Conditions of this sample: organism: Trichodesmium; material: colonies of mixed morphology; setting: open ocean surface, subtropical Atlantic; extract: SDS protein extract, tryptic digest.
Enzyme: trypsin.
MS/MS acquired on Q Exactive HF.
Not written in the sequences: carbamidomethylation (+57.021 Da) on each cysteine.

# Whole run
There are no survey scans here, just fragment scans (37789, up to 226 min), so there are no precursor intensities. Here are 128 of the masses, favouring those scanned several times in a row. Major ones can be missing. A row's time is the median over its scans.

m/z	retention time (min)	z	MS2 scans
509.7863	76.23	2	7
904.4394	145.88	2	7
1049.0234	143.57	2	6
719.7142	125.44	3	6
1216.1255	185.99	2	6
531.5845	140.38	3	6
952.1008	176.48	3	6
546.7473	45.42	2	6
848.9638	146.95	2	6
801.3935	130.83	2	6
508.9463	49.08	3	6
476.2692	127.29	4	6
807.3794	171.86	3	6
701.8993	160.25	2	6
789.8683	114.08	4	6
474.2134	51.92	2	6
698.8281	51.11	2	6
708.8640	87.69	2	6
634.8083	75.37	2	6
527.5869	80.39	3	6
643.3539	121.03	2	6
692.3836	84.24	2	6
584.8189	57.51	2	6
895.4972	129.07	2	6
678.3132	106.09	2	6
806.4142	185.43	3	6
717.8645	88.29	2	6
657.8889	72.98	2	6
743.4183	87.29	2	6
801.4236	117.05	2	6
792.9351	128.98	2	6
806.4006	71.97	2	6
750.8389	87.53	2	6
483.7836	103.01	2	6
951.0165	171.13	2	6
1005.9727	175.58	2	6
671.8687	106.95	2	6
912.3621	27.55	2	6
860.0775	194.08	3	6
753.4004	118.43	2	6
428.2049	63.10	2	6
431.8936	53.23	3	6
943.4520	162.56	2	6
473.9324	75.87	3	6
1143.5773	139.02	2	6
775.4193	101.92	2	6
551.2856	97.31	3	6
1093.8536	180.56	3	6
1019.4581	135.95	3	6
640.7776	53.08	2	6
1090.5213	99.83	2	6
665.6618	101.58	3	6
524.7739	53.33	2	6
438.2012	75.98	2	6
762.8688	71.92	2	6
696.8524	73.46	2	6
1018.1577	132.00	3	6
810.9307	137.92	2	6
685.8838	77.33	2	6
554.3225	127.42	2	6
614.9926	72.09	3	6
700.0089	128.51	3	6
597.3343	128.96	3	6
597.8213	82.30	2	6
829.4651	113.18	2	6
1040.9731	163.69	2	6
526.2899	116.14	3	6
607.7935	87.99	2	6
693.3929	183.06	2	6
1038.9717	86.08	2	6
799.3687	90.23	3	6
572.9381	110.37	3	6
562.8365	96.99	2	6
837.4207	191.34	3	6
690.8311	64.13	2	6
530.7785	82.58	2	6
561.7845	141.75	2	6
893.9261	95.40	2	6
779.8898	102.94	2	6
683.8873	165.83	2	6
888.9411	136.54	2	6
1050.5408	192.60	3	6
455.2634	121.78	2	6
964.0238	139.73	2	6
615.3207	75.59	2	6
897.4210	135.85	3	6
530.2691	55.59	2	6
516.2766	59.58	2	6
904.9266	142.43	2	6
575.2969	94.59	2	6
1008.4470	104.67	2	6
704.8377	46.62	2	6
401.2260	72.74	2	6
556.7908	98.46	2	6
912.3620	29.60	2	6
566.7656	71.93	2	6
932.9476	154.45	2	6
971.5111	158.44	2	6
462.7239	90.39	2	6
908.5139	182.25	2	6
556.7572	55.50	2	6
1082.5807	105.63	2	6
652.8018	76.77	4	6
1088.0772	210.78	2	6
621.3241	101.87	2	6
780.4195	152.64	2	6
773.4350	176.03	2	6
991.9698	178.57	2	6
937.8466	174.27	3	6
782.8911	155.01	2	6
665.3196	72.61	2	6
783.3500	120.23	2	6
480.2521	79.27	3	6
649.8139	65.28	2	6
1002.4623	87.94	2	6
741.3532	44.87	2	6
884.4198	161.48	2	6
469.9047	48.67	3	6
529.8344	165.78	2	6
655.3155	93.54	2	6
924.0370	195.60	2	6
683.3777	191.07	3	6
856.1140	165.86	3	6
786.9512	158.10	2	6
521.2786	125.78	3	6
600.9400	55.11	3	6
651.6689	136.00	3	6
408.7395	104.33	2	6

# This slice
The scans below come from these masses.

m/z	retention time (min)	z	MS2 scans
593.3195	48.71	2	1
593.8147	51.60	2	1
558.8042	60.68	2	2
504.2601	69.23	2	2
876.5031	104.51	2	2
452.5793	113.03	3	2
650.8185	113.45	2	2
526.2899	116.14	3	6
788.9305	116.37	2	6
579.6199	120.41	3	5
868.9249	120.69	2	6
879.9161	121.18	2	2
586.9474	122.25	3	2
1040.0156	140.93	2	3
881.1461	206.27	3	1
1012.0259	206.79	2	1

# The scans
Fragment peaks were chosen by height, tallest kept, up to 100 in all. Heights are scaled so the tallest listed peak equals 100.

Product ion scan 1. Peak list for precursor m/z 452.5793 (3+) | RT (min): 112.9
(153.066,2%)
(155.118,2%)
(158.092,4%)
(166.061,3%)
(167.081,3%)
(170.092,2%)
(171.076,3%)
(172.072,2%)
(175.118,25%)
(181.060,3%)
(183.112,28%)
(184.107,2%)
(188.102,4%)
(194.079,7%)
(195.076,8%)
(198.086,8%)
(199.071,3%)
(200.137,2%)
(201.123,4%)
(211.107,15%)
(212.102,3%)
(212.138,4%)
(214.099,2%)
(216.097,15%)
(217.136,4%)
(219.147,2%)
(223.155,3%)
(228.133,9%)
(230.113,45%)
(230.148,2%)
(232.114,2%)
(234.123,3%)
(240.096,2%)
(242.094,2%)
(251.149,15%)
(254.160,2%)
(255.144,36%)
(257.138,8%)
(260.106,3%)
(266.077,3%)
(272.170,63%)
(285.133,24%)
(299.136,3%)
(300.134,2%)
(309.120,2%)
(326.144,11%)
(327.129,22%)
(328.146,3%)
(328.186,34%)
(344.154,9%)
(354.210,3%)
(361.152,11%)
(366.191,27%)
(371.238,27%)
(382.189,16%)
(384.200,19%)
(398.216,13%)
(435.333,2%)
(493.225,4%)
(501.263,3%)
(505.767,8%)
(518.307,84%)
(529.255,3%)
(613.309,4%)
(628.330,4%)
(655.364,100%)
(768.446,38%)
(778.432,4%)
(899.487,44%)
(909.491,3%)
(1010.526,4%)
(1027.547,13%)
Peak assignments: {"158.092": "y1-NH3", "175.118": "y1", "188.102": "int(NT-CO)", "198.086": "int(NT-H2O)", "200.137": "a2", "211.107": "b2-NH3", "212.102": "int(TQ-H2O)", "216.097": "int(NT)", "223.155": "int(IH-CO)", "228.133": "b2", "230.113": "int(TQ)", "251.149": "int(IH)", "254.160": "y2-H2O", "255.144": "y2-NH3", "257.138": "int(HF-CO)", "260.106": "int(QM)", "272.170": "y2", "285.133": "int(HF)", "326.144": "int(NTQ-H2O)", "328.186": "y5^2+", "344.154": "int(NTQ)", "354.210": "y3-NH3", "361.152": "int(TQM)", "371.238": "y3", "382.189": "int(MIH)", "384.200": "int(HFV)", "398.216": "int(IHF)", "505.767": "y8-NH3^2+", "518.307": "y4", "529.255": "int(MIHF)", "613.309": "y10-NH3^2+", "655.364": "y5", "768.446": "y6", "899.487": "y7", "1010.526": "y8-NH3", "1027.547": "y8"}
Putative IDs:
1) LNTQMIHFVPR, 75%
2) LNTQMLHFVPR, 25%
These differ only by I and L, which have the same mass.

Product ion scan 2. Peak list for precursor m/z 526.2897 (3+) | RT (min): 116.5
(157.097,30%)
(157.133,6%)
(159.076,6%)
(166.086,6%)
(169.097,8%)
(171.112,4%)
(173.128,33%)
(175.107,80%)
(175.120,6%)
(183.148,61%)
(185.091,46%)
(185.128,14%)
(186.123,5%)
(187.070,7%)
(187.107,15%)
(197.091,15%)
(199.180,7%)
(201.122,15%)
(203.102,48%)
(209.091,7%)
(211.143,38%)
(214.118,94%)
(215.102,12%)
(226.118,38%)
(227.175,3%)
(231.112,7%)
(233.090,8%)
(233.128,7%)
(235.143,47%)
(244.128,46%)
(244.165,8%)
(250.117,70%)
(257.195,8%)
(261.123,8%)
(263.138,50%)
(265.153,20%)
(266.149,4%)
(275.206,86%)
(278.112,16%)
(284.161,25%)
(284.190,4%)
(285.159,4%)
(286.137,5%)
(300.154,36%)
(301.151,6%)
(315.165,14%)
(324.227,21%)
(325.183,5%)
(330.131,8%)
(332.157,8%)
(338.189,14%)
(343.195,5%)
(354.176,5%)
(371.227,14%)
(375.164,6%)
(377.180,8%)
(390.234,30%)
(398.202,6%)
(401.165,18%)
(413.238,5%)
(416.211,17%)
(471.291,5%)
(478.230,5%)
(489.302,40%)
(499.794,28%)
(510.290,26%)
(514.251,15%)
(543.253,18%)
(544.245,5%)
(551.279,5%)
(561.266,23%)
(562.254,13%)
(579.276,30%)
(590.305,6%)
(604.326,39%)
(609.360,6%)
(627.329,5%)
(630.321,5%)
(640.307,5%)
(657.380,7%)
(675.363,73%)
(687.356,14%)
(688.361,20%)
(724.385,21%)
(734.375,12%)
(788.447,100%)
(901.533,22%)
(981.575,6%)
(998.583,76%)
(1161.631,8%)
Peak assignments: {"157.133": "int(LA-CO)", "159.076": "int(AD-CO)", "173.128": "int(TV-CO)", "175.107": "a2", "183.148": "int(PI-CO)", "185.091": "b2-H2O", "185.128": "int(LA)", "186.123": "int(VN-CO)", "187.070": "int(AD)", "187.107": "y3-NH3^2+", "199.180": "int(IL-CO)", "201.122": "int(TV)", "203.102": "b2", "211.143": "int(PI)", "214.118": "int(VN)", "215.102": "int(DV)", "227.175": "int(IL)", "233.128": "int(YP-CO)", "244.128": "int(DK)", "250.117": "int(NY-CO)", "257.195": "y2-H2O", "261.123": "int(YP)", "275.206": "y2", "278.112": "int(NY)", "284.161": "b3-H2O", "286.137": "int(ADV)", "300.154": "int(LAD)", "315.165": "int(TVN)", "324.227": "int(PIL)", "338.189": "y6^2+", "343.195": "int(VDK)", "375.164": "int(NYP)", "377.180": "int(VNY)", "390.234": "y3", "398.202": "b4-H2O", "401.165": "int(ADVD)", "413.238": "int(ILAD)", "416.211": "b4", "471.291": "y4-H2O", "478.230": "int(TVNY)", "489.302": "y4", "499.794": "y9^2+", "510.290": "int(PILAD)", "551.279": "a5", "561.266": "b5-H2O", "562.254": "b5-NH3", "579.276": "b5", "604.326": "y5", "609.360": "int(PILADV)", "675.363": "y6", "788.447": "y7", "901.533": "y8", "998.583": "y9"}
Putative IDs:
1) TTVNYPILADVDKK, 99%

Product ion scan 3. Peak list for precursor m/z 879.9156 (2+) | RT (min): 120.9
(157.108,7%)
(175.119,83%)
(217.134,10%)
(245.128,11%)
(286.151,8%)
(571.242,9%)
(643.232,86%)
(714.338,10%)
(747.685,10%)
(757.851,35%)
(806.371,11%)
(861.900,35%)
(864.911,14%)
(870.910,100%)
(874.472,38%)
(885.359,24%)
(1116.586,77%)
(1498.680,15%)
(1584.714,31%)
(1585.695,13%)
Peak assignments: {"157.108": "y1-H2O", "175.119": "y1", "217.134": "a2", "245.128": "b2", "286.151": "y2-NH3", "643.232": "b6", "714.338": "y13^2+", "757.851": "y14^2+", "806.371": "y15^2+", "870.910": "parent-H2O^2+", "874.472": "y8", "885.359": "b8", "1116.586": "y10", "1584.714": "b15"}
Putative IDs:
1) FPSSSDLESVQGSIQR and a sodium ion in place of a proton (+21.982 Da), position not fixed by the fragments, 40%
2) other, 60%

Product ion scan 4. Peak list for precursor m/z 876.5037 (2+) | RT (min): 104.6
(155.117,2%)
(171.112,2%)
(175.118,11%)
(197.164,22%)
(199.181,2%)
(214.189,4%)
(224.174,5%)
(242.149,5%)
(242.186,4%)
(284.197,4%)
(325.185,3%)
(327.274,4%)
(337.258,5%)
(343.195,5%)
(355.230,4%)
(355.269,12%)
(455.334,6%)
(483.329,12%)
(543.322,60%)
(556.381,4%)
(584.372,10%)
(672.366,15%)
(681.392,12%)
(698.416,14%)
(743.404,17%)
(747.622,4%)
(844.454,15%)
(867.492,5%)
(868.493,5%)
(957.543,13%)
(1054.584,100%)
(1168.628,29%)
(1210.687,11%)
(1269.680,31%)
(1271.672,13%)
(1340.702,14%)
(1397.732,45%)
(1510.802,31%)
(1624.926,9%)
Peak assignments: {"171.112": "int(IG)", "175.118": "y1", "214.189": "a2", "224.174": "b2-H2O", "242.149": "int(IGA)", "242.186": "b2", "284.197": "int(IIG)", "325.185": "int(NPL)", "327.274": "a3", "337.258": "b3-H2O", "343.195": "int(IGAT)", "355.230": "int(IIGA)", "355.269": "b3", "455.334": "a5", "483.329": "b5", "543.322": "y5", "556.381": "a6", "584.372": "b6", "672.366": "y6", "681.392": "b7-NH3", "698.416": "b7", "743.404": "y7", "844.454": "y8", "867.492": "parent-H2O^2+", "957.543": "y9", "1054.584": "y10", "1168.628": "y11", "1269.680": "y12", "1340.702": "y13", "1397.732": "y14", "1510.802": "y15"}
Putative IDs:
1) KIIGATNPLTAEPGTIR, 99%

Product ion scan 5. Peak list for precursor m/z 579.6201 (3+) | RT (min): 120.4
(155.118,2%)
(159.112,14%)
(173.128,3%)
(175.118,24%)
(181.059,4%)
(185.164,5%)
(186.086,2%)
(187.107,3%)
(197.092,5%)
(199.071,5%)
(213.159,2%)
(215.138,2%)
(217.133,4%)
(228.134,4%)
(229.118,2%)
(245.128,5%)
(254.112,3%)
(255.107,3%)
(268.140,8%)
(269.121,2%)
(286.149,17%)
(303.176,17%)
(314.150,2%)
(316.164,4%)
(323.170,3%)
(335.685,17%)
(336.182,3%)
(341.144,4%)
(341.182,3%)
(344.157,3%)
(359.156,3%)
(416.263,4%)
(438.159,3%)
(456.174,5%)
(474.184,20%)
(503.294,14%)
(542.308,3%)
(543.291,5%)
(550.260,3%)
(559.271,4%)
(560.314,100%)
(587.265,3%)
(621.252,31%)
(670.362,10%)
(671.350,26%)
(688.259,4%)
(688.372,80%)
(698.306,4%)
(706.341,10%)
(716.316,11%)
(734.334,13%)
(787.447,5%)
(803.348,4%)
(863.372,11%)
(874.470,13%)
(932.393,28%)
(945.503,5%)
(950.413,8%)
Peak assignments: {"159.112": "int(SV-CO)", "175.118": "y1", "186.086": "int(QG)", "187.107": "int(SV)", "217.133": "a2", "228.134": "int(VQ)", "229.118": "int(DL)", "245.128": "b2", "286.149": "y2-NH3", "303.176": "y2", "314.150": "b3-H2O", "335.685": "y6-H2O^2+", "336.182": "y6-NH3^2+", "359.156": "int(PSSS)", "416.263": "y3", "474.184": "int(PSSSD)", "503.294": "y4", "542.308": "y5-H2O", "543.291": "y5-NH3", "560.314": "y5", "587.265": "int(PSSSDL)", "621.252": "b6", "670.362": "y6-H2O", "671.350": "y6-NH3", "688.372": "y6", "706.341": "a7", "716.316": "b7-H2O", "734.334": "b7", "787.447": "y7", "863.372": "b8", "874.470": "y8", "932.393": "b9-H2O", "950.413": "b9"}
Putative IDs:
1) FPSSSDLESVQGSIQR, 99%

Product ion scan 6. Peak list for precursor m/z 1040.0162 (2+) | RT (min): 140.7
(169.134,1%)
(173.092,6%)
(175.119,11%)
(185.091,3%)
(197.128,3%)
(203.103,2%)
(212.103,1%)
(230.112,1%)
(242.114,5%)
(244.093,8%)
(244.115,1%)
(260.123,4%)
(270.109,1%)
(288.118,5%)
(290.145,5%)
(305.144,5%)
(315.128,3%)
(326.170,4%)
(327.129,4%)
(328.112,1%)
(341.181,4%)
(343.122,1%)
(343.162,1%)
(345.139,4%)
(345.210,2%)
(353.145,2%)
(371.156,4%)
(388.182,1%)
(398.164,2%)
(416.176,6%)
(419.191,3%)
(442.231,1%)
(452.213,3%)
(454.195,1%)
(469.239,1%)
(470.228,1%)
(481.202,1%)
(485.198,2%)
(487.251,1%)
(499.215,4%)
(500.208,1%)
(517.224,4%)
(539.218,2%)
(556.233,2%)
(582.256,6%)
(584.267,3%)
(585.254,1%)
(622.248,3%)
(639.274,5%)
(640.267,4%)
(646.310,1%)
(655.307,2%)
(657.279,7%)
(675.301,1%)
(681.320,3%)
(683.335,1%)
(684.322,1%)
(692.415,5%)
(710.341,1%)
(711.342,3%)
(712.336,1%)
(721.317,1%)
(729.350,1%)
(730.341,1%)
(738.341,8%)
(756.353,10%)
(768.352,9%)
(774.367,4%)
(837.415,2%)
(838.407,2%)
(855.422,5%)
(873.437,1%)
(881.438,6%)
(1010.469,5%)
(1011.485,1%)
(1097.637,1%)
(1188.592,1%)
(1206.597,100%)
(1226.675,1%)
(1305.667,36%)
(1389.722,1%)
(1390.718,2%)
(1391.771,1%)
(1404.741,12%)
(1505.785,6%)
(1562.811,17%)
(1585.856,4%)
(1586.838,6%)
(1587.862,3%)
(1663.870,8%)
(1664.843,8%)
Peak assignments: {"169.134": "int(VP-CO)", "175.119": "y1", "197.128": "int(VP)", "212.103": "int(AGT-H2O)", "230.112": "int(AGT)", "290.145": "y2", "326.170": "int(PVE)", "419.191": "y3", "556.233": "b6-NH3", "582.256": "y4", "657.279": "b7-NH3", "681.320": "y5", "756.353": "b8-NH3", "768.352": "y6", "855.422": "b9-NH3", "873.437": "y16-NH3^2+", "881.438": "y7", "1010.469": "y8", "1188.592": "y10-H2O", "1206.597": "y10", "1305.667": "y11", "1404.741": "y12", "1505.785": "y13", "1562.811": "y14"}
Putative IDs:
1) TVDQ[Deamidated]AGTVVPVEISVYEDR selected as M+1, 75%
2) TVDQAGTVVPVEISVYEDR selected as M+2, 10%
A deamidated peptide is hard to tell from a heavier isotope of the unmodified one.

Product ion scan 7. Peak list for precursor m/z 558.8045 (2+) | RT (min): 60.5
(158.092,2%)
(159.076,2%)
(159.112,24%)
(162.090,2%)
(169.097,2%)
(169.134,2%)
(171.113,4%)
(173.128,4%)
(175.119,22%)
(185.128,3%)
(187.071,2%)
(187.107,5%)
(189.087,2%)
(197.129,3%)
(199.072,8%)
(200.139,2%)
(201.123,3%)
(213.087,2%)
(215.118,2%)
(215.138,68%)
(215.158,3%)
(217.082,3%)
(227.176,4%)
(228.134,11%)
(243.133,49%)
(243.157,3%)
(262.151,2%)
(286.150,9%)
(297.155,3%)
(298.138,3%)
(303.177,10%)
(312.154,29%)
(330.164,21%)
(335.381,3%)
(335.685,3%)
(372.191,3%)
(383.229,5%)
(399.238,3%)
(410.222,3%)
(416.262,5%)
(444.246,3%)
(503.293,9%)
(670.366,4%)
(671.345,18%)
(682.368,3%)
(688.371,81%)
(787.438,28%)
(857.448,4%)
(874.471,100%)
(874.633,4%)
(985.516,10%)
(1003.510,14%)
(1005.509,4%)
Peak assignments: {"158.092": "y1-NH3", "159.112": "int(SV-CO)", "169.097": "int(SV-H2O)", "173.128": "int(SL-CO)", "175.119": "y1", "187.107": "int(SV)", "189.087": "int(ES-CO)", "199.072": "int(ES-H2O)", "200.139": "int(VQ-CO)", "201.123": "int(SL)", "215.138": "a2", "217.082": "int(ES)", "228.134": "int(VQ)", "243.133": "b2", "286.150": "y2-NH3", "303.177": "y2", "312.154": "b3-H2O", "330.164": "b3", "335.685": "y6-H2O^2+", "399.238": "y3-NH3", "416.262": "y3", "503.293": "y4", "670.366": "y6-H2O", "671.345": "y6-NH3", "688.371": "y6", "787.438": "y7", "857.448": "y8-NH3", "874.471": "y8", "1003.510": "y9"}
Putative IDs:
1) LESVQGSLQR, 50%
2) LESVQGSIQR, 50%
These differ only by I and L, which have the same mass.

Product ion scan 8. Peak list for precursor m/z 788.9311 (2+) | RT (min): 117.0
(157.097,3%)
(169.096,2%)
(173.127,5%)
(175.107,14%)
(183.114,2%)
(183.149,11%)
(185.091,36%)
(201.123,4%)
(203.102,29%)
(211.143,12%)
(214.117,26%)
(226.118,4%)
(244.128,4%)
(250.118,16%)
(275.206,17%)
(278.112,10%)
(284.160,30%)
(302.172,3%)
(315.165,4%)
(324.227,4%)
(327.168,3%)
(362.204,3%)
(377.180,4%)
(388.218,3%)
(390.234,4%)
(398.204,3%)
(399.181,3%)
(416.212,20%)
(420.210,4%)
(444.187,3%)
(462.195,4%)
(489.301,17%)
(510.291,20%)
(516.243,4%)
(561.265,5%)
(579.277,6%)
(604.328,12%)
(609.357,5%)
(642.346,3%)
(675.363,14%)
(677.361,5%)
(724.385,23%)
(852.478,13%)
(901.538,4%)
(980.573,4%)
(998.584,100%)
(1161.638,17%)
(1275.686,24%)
Same neutral mass as scan 2, at another charge and at about the same time. Shared peaks include scan 2's b5, y2, y3, y4, y5, y6, y8 and y9.
Peak assignments: {"173.127": "int(TV-CO)", "175.107": "a2", "183.114": "int(TV-H2O)", "183.149": "int(PI-CO)", "185.091": "b2-H2O", "201.123": "int(TV)", "203.102": "b2", "211.143": "int(PI)", "214.117": "int(VN)", "244.128": "int(DK)", "250.118": "int(NY-CO)", "275.206": "y2", "278.112": "int(NY)", "284.160": "b3-H2O", "302.172": "b3", "315.165": "int(TVN)", "324.227": "int(PIL)", "377.180": "int(VNY)", "388.218": "a4", "390.234": "y3", "398.204": "b4-H2O", "399.181": "b4-NH3", "416.212": "b4", "489.301": "y4", "510.291": "int(PILAD)", "561.265": "b5-H2O", "579.277": "b5", "604.328": "y5", "609.357": "int(PILADV)", "675.363": "y6", "901.538": "y8", "980.573": "y9-H2O", "998.584": "y9", "1161.638": "y10", "1275.686": "y11"}
Putative IDs:
1) TTVNYPILADVDKK, 99%

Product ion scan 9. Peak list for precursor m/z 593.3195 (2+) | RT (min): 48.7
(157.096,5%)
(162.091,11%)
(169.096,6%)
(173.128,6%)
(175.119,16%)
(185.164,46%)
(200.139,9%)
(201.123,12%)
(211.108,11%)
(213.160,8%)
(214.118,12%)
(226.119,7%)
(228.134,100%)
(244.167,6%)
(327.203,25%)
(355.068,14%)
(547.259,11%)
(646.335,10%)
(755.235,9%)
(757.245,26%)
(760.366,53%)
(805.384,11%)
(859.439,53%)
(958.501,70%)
Peak assignments: {"175.119": "y1", "200.139": "a2", "211.108": "b2-NH3", "214.118": "int(VN)", "228.134": "b2", "327.203": "b3", "547.259": "y5", "760.366": "y7", "859.439": "y8", "958.501": "y9"}
Putative IDs:
1) VQVVNVNNGSR, 99%

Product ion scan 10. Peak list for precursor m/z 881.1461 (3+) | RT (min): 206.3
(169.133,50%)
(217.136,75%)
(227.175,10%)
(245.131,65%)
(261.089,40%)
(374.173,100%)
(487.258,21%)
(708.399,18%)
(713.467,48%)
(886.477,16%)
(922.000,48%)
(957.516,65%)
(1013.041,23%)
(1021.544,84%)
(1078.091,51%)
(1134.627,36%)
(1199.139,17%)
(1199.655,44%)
Peak assignments: nothing assigned
Putative IDs: unassigned

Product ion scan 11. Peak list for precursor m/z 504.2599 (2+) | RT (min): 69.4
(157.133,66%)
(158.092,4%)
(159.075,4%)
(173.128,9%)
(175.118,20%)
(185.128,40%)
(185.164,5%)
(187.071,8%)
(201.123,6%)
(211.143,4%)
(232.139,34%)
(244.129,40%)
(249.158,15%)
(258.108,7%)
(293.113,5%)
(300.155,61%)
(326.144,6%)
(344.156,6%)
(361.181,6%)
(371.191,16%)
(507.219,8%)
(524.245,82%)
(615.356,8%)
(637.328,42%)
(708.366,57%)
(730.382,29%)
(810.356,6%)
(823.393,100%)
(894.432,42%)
Peak assignments: {"157.133": "a2", "158.092": "y1-NH3", "159.075": "int(AD-CO)", "175.118": "y1", "185.128": "b2", "187.071": "int(AD)", "232.139": "y2", "258.108": "int(ADA)", "293.113": "int(YE)", "300.155": "b3", "344.156": "y3-NH3", "361.181": "y3", "371.191": "b4", "507.219": "y4-NH3", "524.245": "y4", "637.328": "y5", "708.366": "y6", "823.393": "y7", "894.432": "y8"}
Putative IDs:
1) LADAIYEGR, 99%

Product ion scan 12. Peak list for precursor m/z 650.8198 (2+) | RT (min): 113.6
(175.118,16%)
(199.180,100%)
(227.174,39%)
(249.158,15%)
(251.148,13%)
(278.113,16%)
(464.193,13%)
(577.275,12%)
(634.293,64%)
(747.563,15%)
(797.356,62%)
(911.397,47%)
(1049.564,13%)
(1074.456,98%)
Peak assignments: {"175.118": "y1", "199.180": "a2", "227.174": "b2", "278.113": "int(YN)", "577.275": "y4", "634.293": "y5", "797.356": "y6", "911.397": "y7", "1074.456": "y8"}
Putative IDs:
1) LLYNYGVCE[Methyl]R, 80%
2) other, 20%

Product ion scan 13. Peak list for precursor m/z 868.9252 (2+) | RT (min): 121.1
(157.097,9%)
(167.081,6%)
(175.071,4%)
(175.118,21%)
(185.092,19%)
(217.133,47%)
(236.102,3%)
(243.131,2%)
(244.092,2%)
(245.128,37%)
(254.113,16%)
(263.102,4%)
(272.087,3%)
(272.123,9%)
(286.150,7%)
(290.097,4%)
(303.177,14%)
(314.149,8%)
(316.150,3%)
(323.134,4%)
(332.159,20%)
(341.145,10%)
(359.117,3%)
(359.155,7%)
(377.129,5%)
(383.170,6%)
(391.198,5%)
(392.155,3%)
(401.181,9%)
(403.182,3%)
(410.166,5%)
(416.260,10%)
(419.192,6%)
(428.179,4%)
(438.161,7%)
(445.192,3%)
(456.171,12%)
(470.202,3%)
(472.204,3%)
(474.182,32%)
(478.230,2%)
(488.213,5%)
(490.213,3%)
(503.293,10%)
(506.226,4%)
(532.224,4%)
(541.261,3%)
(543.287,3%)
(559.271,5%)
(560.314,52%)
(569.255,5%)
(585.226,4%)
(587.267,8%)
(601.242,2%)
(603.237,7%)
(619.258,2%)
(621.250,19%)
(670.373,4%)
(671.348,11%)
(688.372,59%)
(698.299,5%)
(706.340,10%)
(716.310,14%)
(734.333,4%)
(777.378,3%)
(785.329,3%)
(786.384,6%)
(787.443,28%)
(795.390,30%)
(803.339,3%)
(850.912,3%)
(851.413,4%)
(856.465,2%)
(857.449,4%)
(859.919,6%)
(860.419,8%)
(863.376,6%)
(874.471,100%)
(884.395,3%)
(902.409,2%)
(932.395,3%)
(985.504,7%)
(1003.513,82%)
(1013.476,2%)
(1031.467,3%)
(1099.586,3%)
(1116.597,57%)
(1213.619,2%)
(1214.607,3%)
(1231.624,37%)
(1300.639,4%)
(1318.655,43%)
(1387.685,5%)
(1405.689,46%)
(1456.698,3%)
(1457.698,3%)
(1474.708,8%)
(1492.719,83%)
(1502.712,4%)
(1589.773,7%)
Same neutral mass as scan 5, at another charge. Recurring here: scan 5's y1, y2, y3, y4, y5, y6, y7 and y8.
Peak assignments: {"157.097": "int(PS-CO)", "167.081": "int(PS-H2O)", "175.071": "int(SS)", "175.118": "y1", "185.092": "int(PS)", "217.133": "a2", "243.131": "int(LE)", "245.128": "b2", "254.113": "int(PSS-H2O)", "272.087": "int(SSD-H2O)", "272.123": "int(PSS)", "286.150": "y2-NH3", "290.097": "int(SSD)", "303.177": "y2", "314.149": "b3-H2O", "316.150": "int(SDL)", "332.159": "b3", "359.155": "int(PSSS)", "377.129": "int(SSSD)", "391.198": "a4", "401.181": "b4-H2O", "403.182": "int(SSDL)", "416.260": "y3", "419.192": "b4", "445.192": "int(SDLE)", "474.182": "int(PSSSD)", "478.230": "a5", "488.213": "b5-H2O", "503.293": "y4", "506.226": "b5", "543.287": "y5-NH3", "560.314": "y5", "587.267": "int(PSSSDL)", "603.237": "b6-H2O", "621.250": "b6", "671.348": "y6-NH3", "688.372": "y6", "706.340": "a7", "734.333": "b7", "786.384": "y15-H2O^2+", "787.443": "y7", "795.390": "y15^2+", "856.465": "y8-H2O", "857.449": "y8-NH3", "859.919": "parent-H2O^2+", "860.419": "parent-NH3^2+", "863.376": "b8", "874.471": "y8", "932.395": "b9-H2O", "985.504": "y9-H2O", "1003.513": "y9", "1031.467": "b10-H2O", "1116.597": "y10", "1213.619": "y11-H2O", "1214.607": "y11-NH3", "1231.624": "y11", "1300.639": "y12-H2O", "1318.655": "y12", "1387.685": "y13-H2O", "1405.689": "y13", "1474.708": "y14-H2O", "1492.719": "y14", "1589.773": "y15"}
Putative IDs:
1) FPSSSDLESVQGSIQR, 99%

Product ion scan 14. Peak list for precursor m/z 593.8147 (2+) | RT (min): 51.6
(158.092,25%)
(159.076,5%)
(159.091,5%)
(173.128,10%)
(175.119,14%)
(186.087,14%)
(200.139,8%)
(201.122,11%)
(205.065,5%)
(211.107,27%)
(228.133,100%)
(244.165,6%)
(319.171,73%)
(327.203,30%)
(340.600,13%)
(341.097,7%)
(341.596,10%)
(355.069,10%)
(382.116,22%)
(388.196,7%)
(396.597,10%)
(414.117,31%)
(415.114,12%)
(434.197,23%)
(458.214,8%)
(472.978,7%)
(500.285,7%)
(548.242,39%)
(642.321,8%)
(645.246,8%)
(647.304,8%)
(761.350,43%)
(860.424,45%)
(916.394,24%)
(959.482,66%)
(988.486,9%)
Relative to scan 9, this peptide measures about 0.99 Da heavier. Recurring here: that scan's b2, b3 and y1. Shifted by that mass: that scan's y5 to 548.242, y7 to 761.350, y8 to 860.424, y9 to 959.482.
Peak assignments: {"158.092": "y1-NH3", "175.119": "y1", "200.139": "a2", "211.107": "b2-NH3", "228.133": "b2", "319.171": "y3", "327.203": "b3", "434.197": "y4", "548.242": "y5", "647.304": "y6", "761.350": "y7", "860.424": "y8", "959.482": "y9"}
Putative IDs:
1) VQVVNVNN[Deamidated]GSR, 90%

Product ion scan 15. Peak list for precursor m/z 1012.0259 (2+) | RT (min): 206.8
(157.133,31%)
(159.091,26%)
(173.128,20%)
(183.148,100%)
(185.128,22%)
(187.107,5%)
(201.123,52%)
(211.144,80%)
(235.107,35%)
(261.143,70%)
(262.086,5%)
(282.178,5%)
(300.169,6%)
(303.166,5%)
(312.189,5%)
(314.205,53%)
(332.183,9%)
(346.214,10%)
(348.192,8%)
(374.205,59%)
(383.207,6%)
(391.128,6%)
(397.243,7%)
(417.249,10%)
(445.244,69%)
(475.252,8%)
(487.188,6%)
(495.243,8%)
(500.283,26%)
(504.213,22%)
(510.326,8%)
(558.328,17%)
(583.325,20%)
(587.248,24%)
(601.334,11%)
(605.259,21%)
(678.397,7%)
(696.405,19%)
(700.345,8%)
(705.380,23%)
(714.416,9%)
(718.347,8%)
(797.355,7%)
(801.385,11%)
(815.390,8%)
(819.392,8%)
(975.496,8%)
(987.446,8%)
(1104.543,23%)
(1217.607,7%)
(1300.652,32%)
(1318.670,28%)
Peak assignments: {"157.133": "int(AI-CO)", "159.091": "immonium W", "173.128": "a2", "183.148": "int(PI-CO)", "185.128": "int(AI)", "201.123": "b2", "211.144": "int(PI)", "235.107": "int(YA)", "261.143": "y2", "262.086": "int(NM[Oxidation])", "300.169": "int(IW)", "312.189": "int(LTP)", "314.205": "b3", "332.183": "y3", "348.192": "int(IYA)", "374.205": "int(PIY)", "391.128": "int(NM[Oxidation]E)", "445.244": "int(PIYA)", "475.252": "int(TPIY)", "495.243": "y4", "500.283": "b4", "504.213": "int(LNM[Oxidation]E)", "558.328": "int(PIYAI)", "583.325": "b5-H2O", "601.334": "b5", "696.405": "b6-H2O", "705.380": "y6", "714.416": "b6", "975.496": "b8", "1104.543": "b9", "1217.607": "b10", "1300.652": "b11-H2O", "1318.670": "b11"}
Putative IDs:
1) SLIWTLNM[Oxidation]ELTPIYAIE, 99%

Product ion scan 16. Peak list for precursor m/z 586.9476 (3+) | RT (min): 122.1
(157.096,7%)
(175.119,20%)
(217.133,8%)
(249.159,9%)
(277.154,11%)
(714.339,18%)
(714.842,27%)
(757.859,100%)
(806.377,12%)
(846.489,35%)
Peak assignments: {"175.119": "y1", "217.133": "a2", "714.339": "y13^2+", "714.842": "y13^2+ iso1", "757.859": "y14^2+", "806.377": "y15^2+"}
Putative IDs:
1) FPSSSDLESVQGSIQR + a sodium ion in place of a proton (+21.982 Da) (site open), 40%
2) other, 60%

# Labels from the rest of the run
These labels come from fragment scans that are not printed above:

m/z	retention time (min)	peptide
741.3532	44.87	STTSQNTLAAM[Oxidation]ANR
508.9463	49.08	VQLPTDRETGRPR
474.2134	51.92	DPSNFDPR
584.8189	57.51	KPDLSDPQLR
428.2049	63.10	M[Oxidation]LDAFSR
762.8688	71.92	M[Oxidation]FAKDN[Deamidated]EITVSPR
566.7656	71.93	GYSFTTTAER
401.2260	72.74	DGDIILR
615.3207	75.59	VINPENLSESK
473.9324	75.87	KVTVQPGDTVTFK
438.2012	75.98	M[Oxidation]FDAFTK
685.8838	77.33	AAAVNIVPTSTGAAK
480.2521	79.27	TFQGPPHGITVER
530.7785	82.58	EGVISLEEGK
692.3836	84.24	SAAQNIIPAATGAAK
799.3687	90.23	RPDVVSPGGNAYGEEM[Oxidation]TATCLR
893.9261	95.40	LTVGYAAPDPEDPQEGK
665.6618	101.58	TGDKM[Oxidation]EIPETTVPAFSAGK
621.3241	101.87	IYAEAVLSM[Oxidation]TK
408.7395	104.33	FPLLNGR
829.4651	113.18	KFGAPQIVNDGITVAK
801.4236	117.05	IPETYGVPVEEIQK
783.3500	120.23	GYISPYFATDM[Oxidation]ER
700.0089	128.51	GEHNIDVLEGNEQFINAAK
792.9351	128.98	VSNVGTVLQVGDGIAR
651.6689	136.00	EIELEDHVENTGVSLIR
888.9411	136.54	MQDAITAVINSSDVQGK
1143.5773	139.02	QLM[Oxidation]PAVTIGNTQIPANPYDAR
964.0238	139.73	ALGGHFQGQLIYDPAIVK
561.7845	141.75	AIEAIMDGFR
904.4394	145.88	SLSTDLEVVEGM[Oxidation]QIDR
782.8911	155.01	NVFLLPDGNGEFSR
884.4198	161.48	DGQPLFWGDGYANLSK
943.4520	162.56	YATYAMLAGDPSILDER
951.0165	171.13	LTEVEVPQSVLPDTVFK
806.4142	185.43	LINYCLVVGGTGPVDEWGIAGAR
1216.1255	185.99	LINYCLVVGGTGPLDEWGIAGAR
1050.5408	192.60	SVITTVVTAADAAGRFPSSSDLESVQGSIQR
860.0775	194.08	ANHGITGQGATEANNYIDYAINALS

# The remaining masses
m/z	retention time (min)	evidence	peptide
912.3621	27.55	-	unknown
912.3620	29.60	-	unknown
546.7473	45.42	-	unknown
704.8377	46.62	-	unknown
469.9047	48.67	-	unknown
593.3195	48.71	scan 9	VQVVNVNNGSR
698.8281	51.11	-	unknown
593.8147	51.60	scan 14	VQVVNVNN[Deamidated]GSR
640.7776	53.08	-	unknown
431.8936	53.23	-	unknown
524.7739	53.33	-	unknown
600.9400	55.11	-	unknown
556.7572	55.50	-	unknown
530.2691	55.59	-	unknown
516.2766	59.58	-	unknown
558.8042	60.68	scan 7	LESVQGSLQR (I or L uncertain)
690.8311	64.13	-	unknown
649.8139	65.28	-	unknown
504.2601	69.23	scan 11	LADAIYEGR
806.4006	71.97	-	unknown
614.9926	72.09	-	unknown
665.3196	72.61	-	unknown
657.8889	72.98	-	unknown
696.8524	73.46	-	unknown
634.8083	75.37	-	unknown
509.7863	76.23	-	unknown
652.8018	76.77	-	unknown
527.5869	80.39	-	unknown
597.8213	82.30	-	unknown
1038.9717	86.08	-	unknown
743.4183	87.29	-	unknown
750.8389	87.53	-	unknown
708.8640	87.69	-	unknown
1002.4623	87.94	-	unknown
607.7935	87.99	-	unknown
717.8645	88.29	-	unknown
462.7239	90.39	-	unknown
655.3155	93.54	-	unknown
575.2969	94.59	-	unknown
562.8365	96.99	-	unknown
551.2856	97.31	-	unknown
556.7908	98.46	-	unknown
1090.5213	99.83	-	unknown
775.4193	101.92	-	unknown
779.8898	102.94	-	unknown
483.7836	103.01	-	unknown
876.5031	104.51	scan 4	KIIGATNPLTAEPGTIR
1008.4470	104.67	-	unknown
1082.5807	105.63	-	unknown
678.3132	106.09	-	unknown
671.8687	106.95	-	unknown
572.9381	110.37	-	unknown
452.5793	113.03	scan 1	LNTQMIHFVPR (I or L uncertain)
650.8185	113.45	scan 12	LLYNYGVCE[Methyl]R (uncertain)
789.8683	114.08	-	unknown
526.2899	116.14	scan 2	TTVNYPILADVDKK
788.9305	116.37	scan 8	TTVNYPILADVDKK
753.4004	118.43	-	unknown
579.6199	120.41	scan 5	FPSSSDLESVQGSIQR
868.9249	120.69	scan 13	FPSSSDLESVQGSIQR
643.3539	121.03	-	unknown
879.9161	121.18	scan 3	FPSSSDLESVQGSIQR + a sodium ion in place of a proton (+21.982 Da) (site open) (only a guess)
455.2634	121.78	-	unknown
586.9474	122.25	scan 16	FPSSSDLESVQGSIQR + a sodium ion in place of a proton (+21.982 Da) (site open) (only a guess)
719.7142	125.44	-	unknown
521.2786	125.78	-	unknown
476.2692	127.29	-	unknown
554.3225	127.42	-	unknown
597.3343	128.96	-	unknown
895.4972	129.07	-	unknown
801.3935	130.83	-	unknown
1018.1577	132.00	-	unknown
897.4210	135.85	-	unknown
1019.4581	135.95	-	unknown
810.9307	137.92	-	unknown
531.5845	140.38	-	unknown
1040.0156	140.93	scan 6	TVDQ[Deamidated]AGTVVPVEISVYEDR selected as M+1 (uncertain)
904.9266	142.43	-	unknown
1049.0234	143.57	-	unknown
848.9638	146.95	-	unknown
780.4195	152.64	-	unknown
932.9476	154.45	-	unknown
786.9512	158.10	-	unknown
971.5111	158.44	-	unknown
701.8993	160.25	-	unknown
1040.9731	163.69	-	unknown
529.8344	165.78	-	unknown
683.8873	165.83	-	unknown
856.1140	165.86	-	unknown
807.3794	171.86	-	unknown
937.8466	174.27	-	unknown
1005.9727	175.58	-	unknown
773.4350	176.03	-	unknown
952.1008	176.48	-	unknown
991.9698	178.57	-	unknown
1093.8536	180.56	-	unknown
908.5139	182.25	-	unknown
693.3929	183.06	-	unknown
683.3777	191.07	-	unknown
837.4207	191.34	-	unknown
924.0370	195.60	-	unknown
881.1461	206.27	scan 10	unknown
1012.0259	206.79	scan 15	SLIWTLNM[Oxidation]ELTPIYAIE
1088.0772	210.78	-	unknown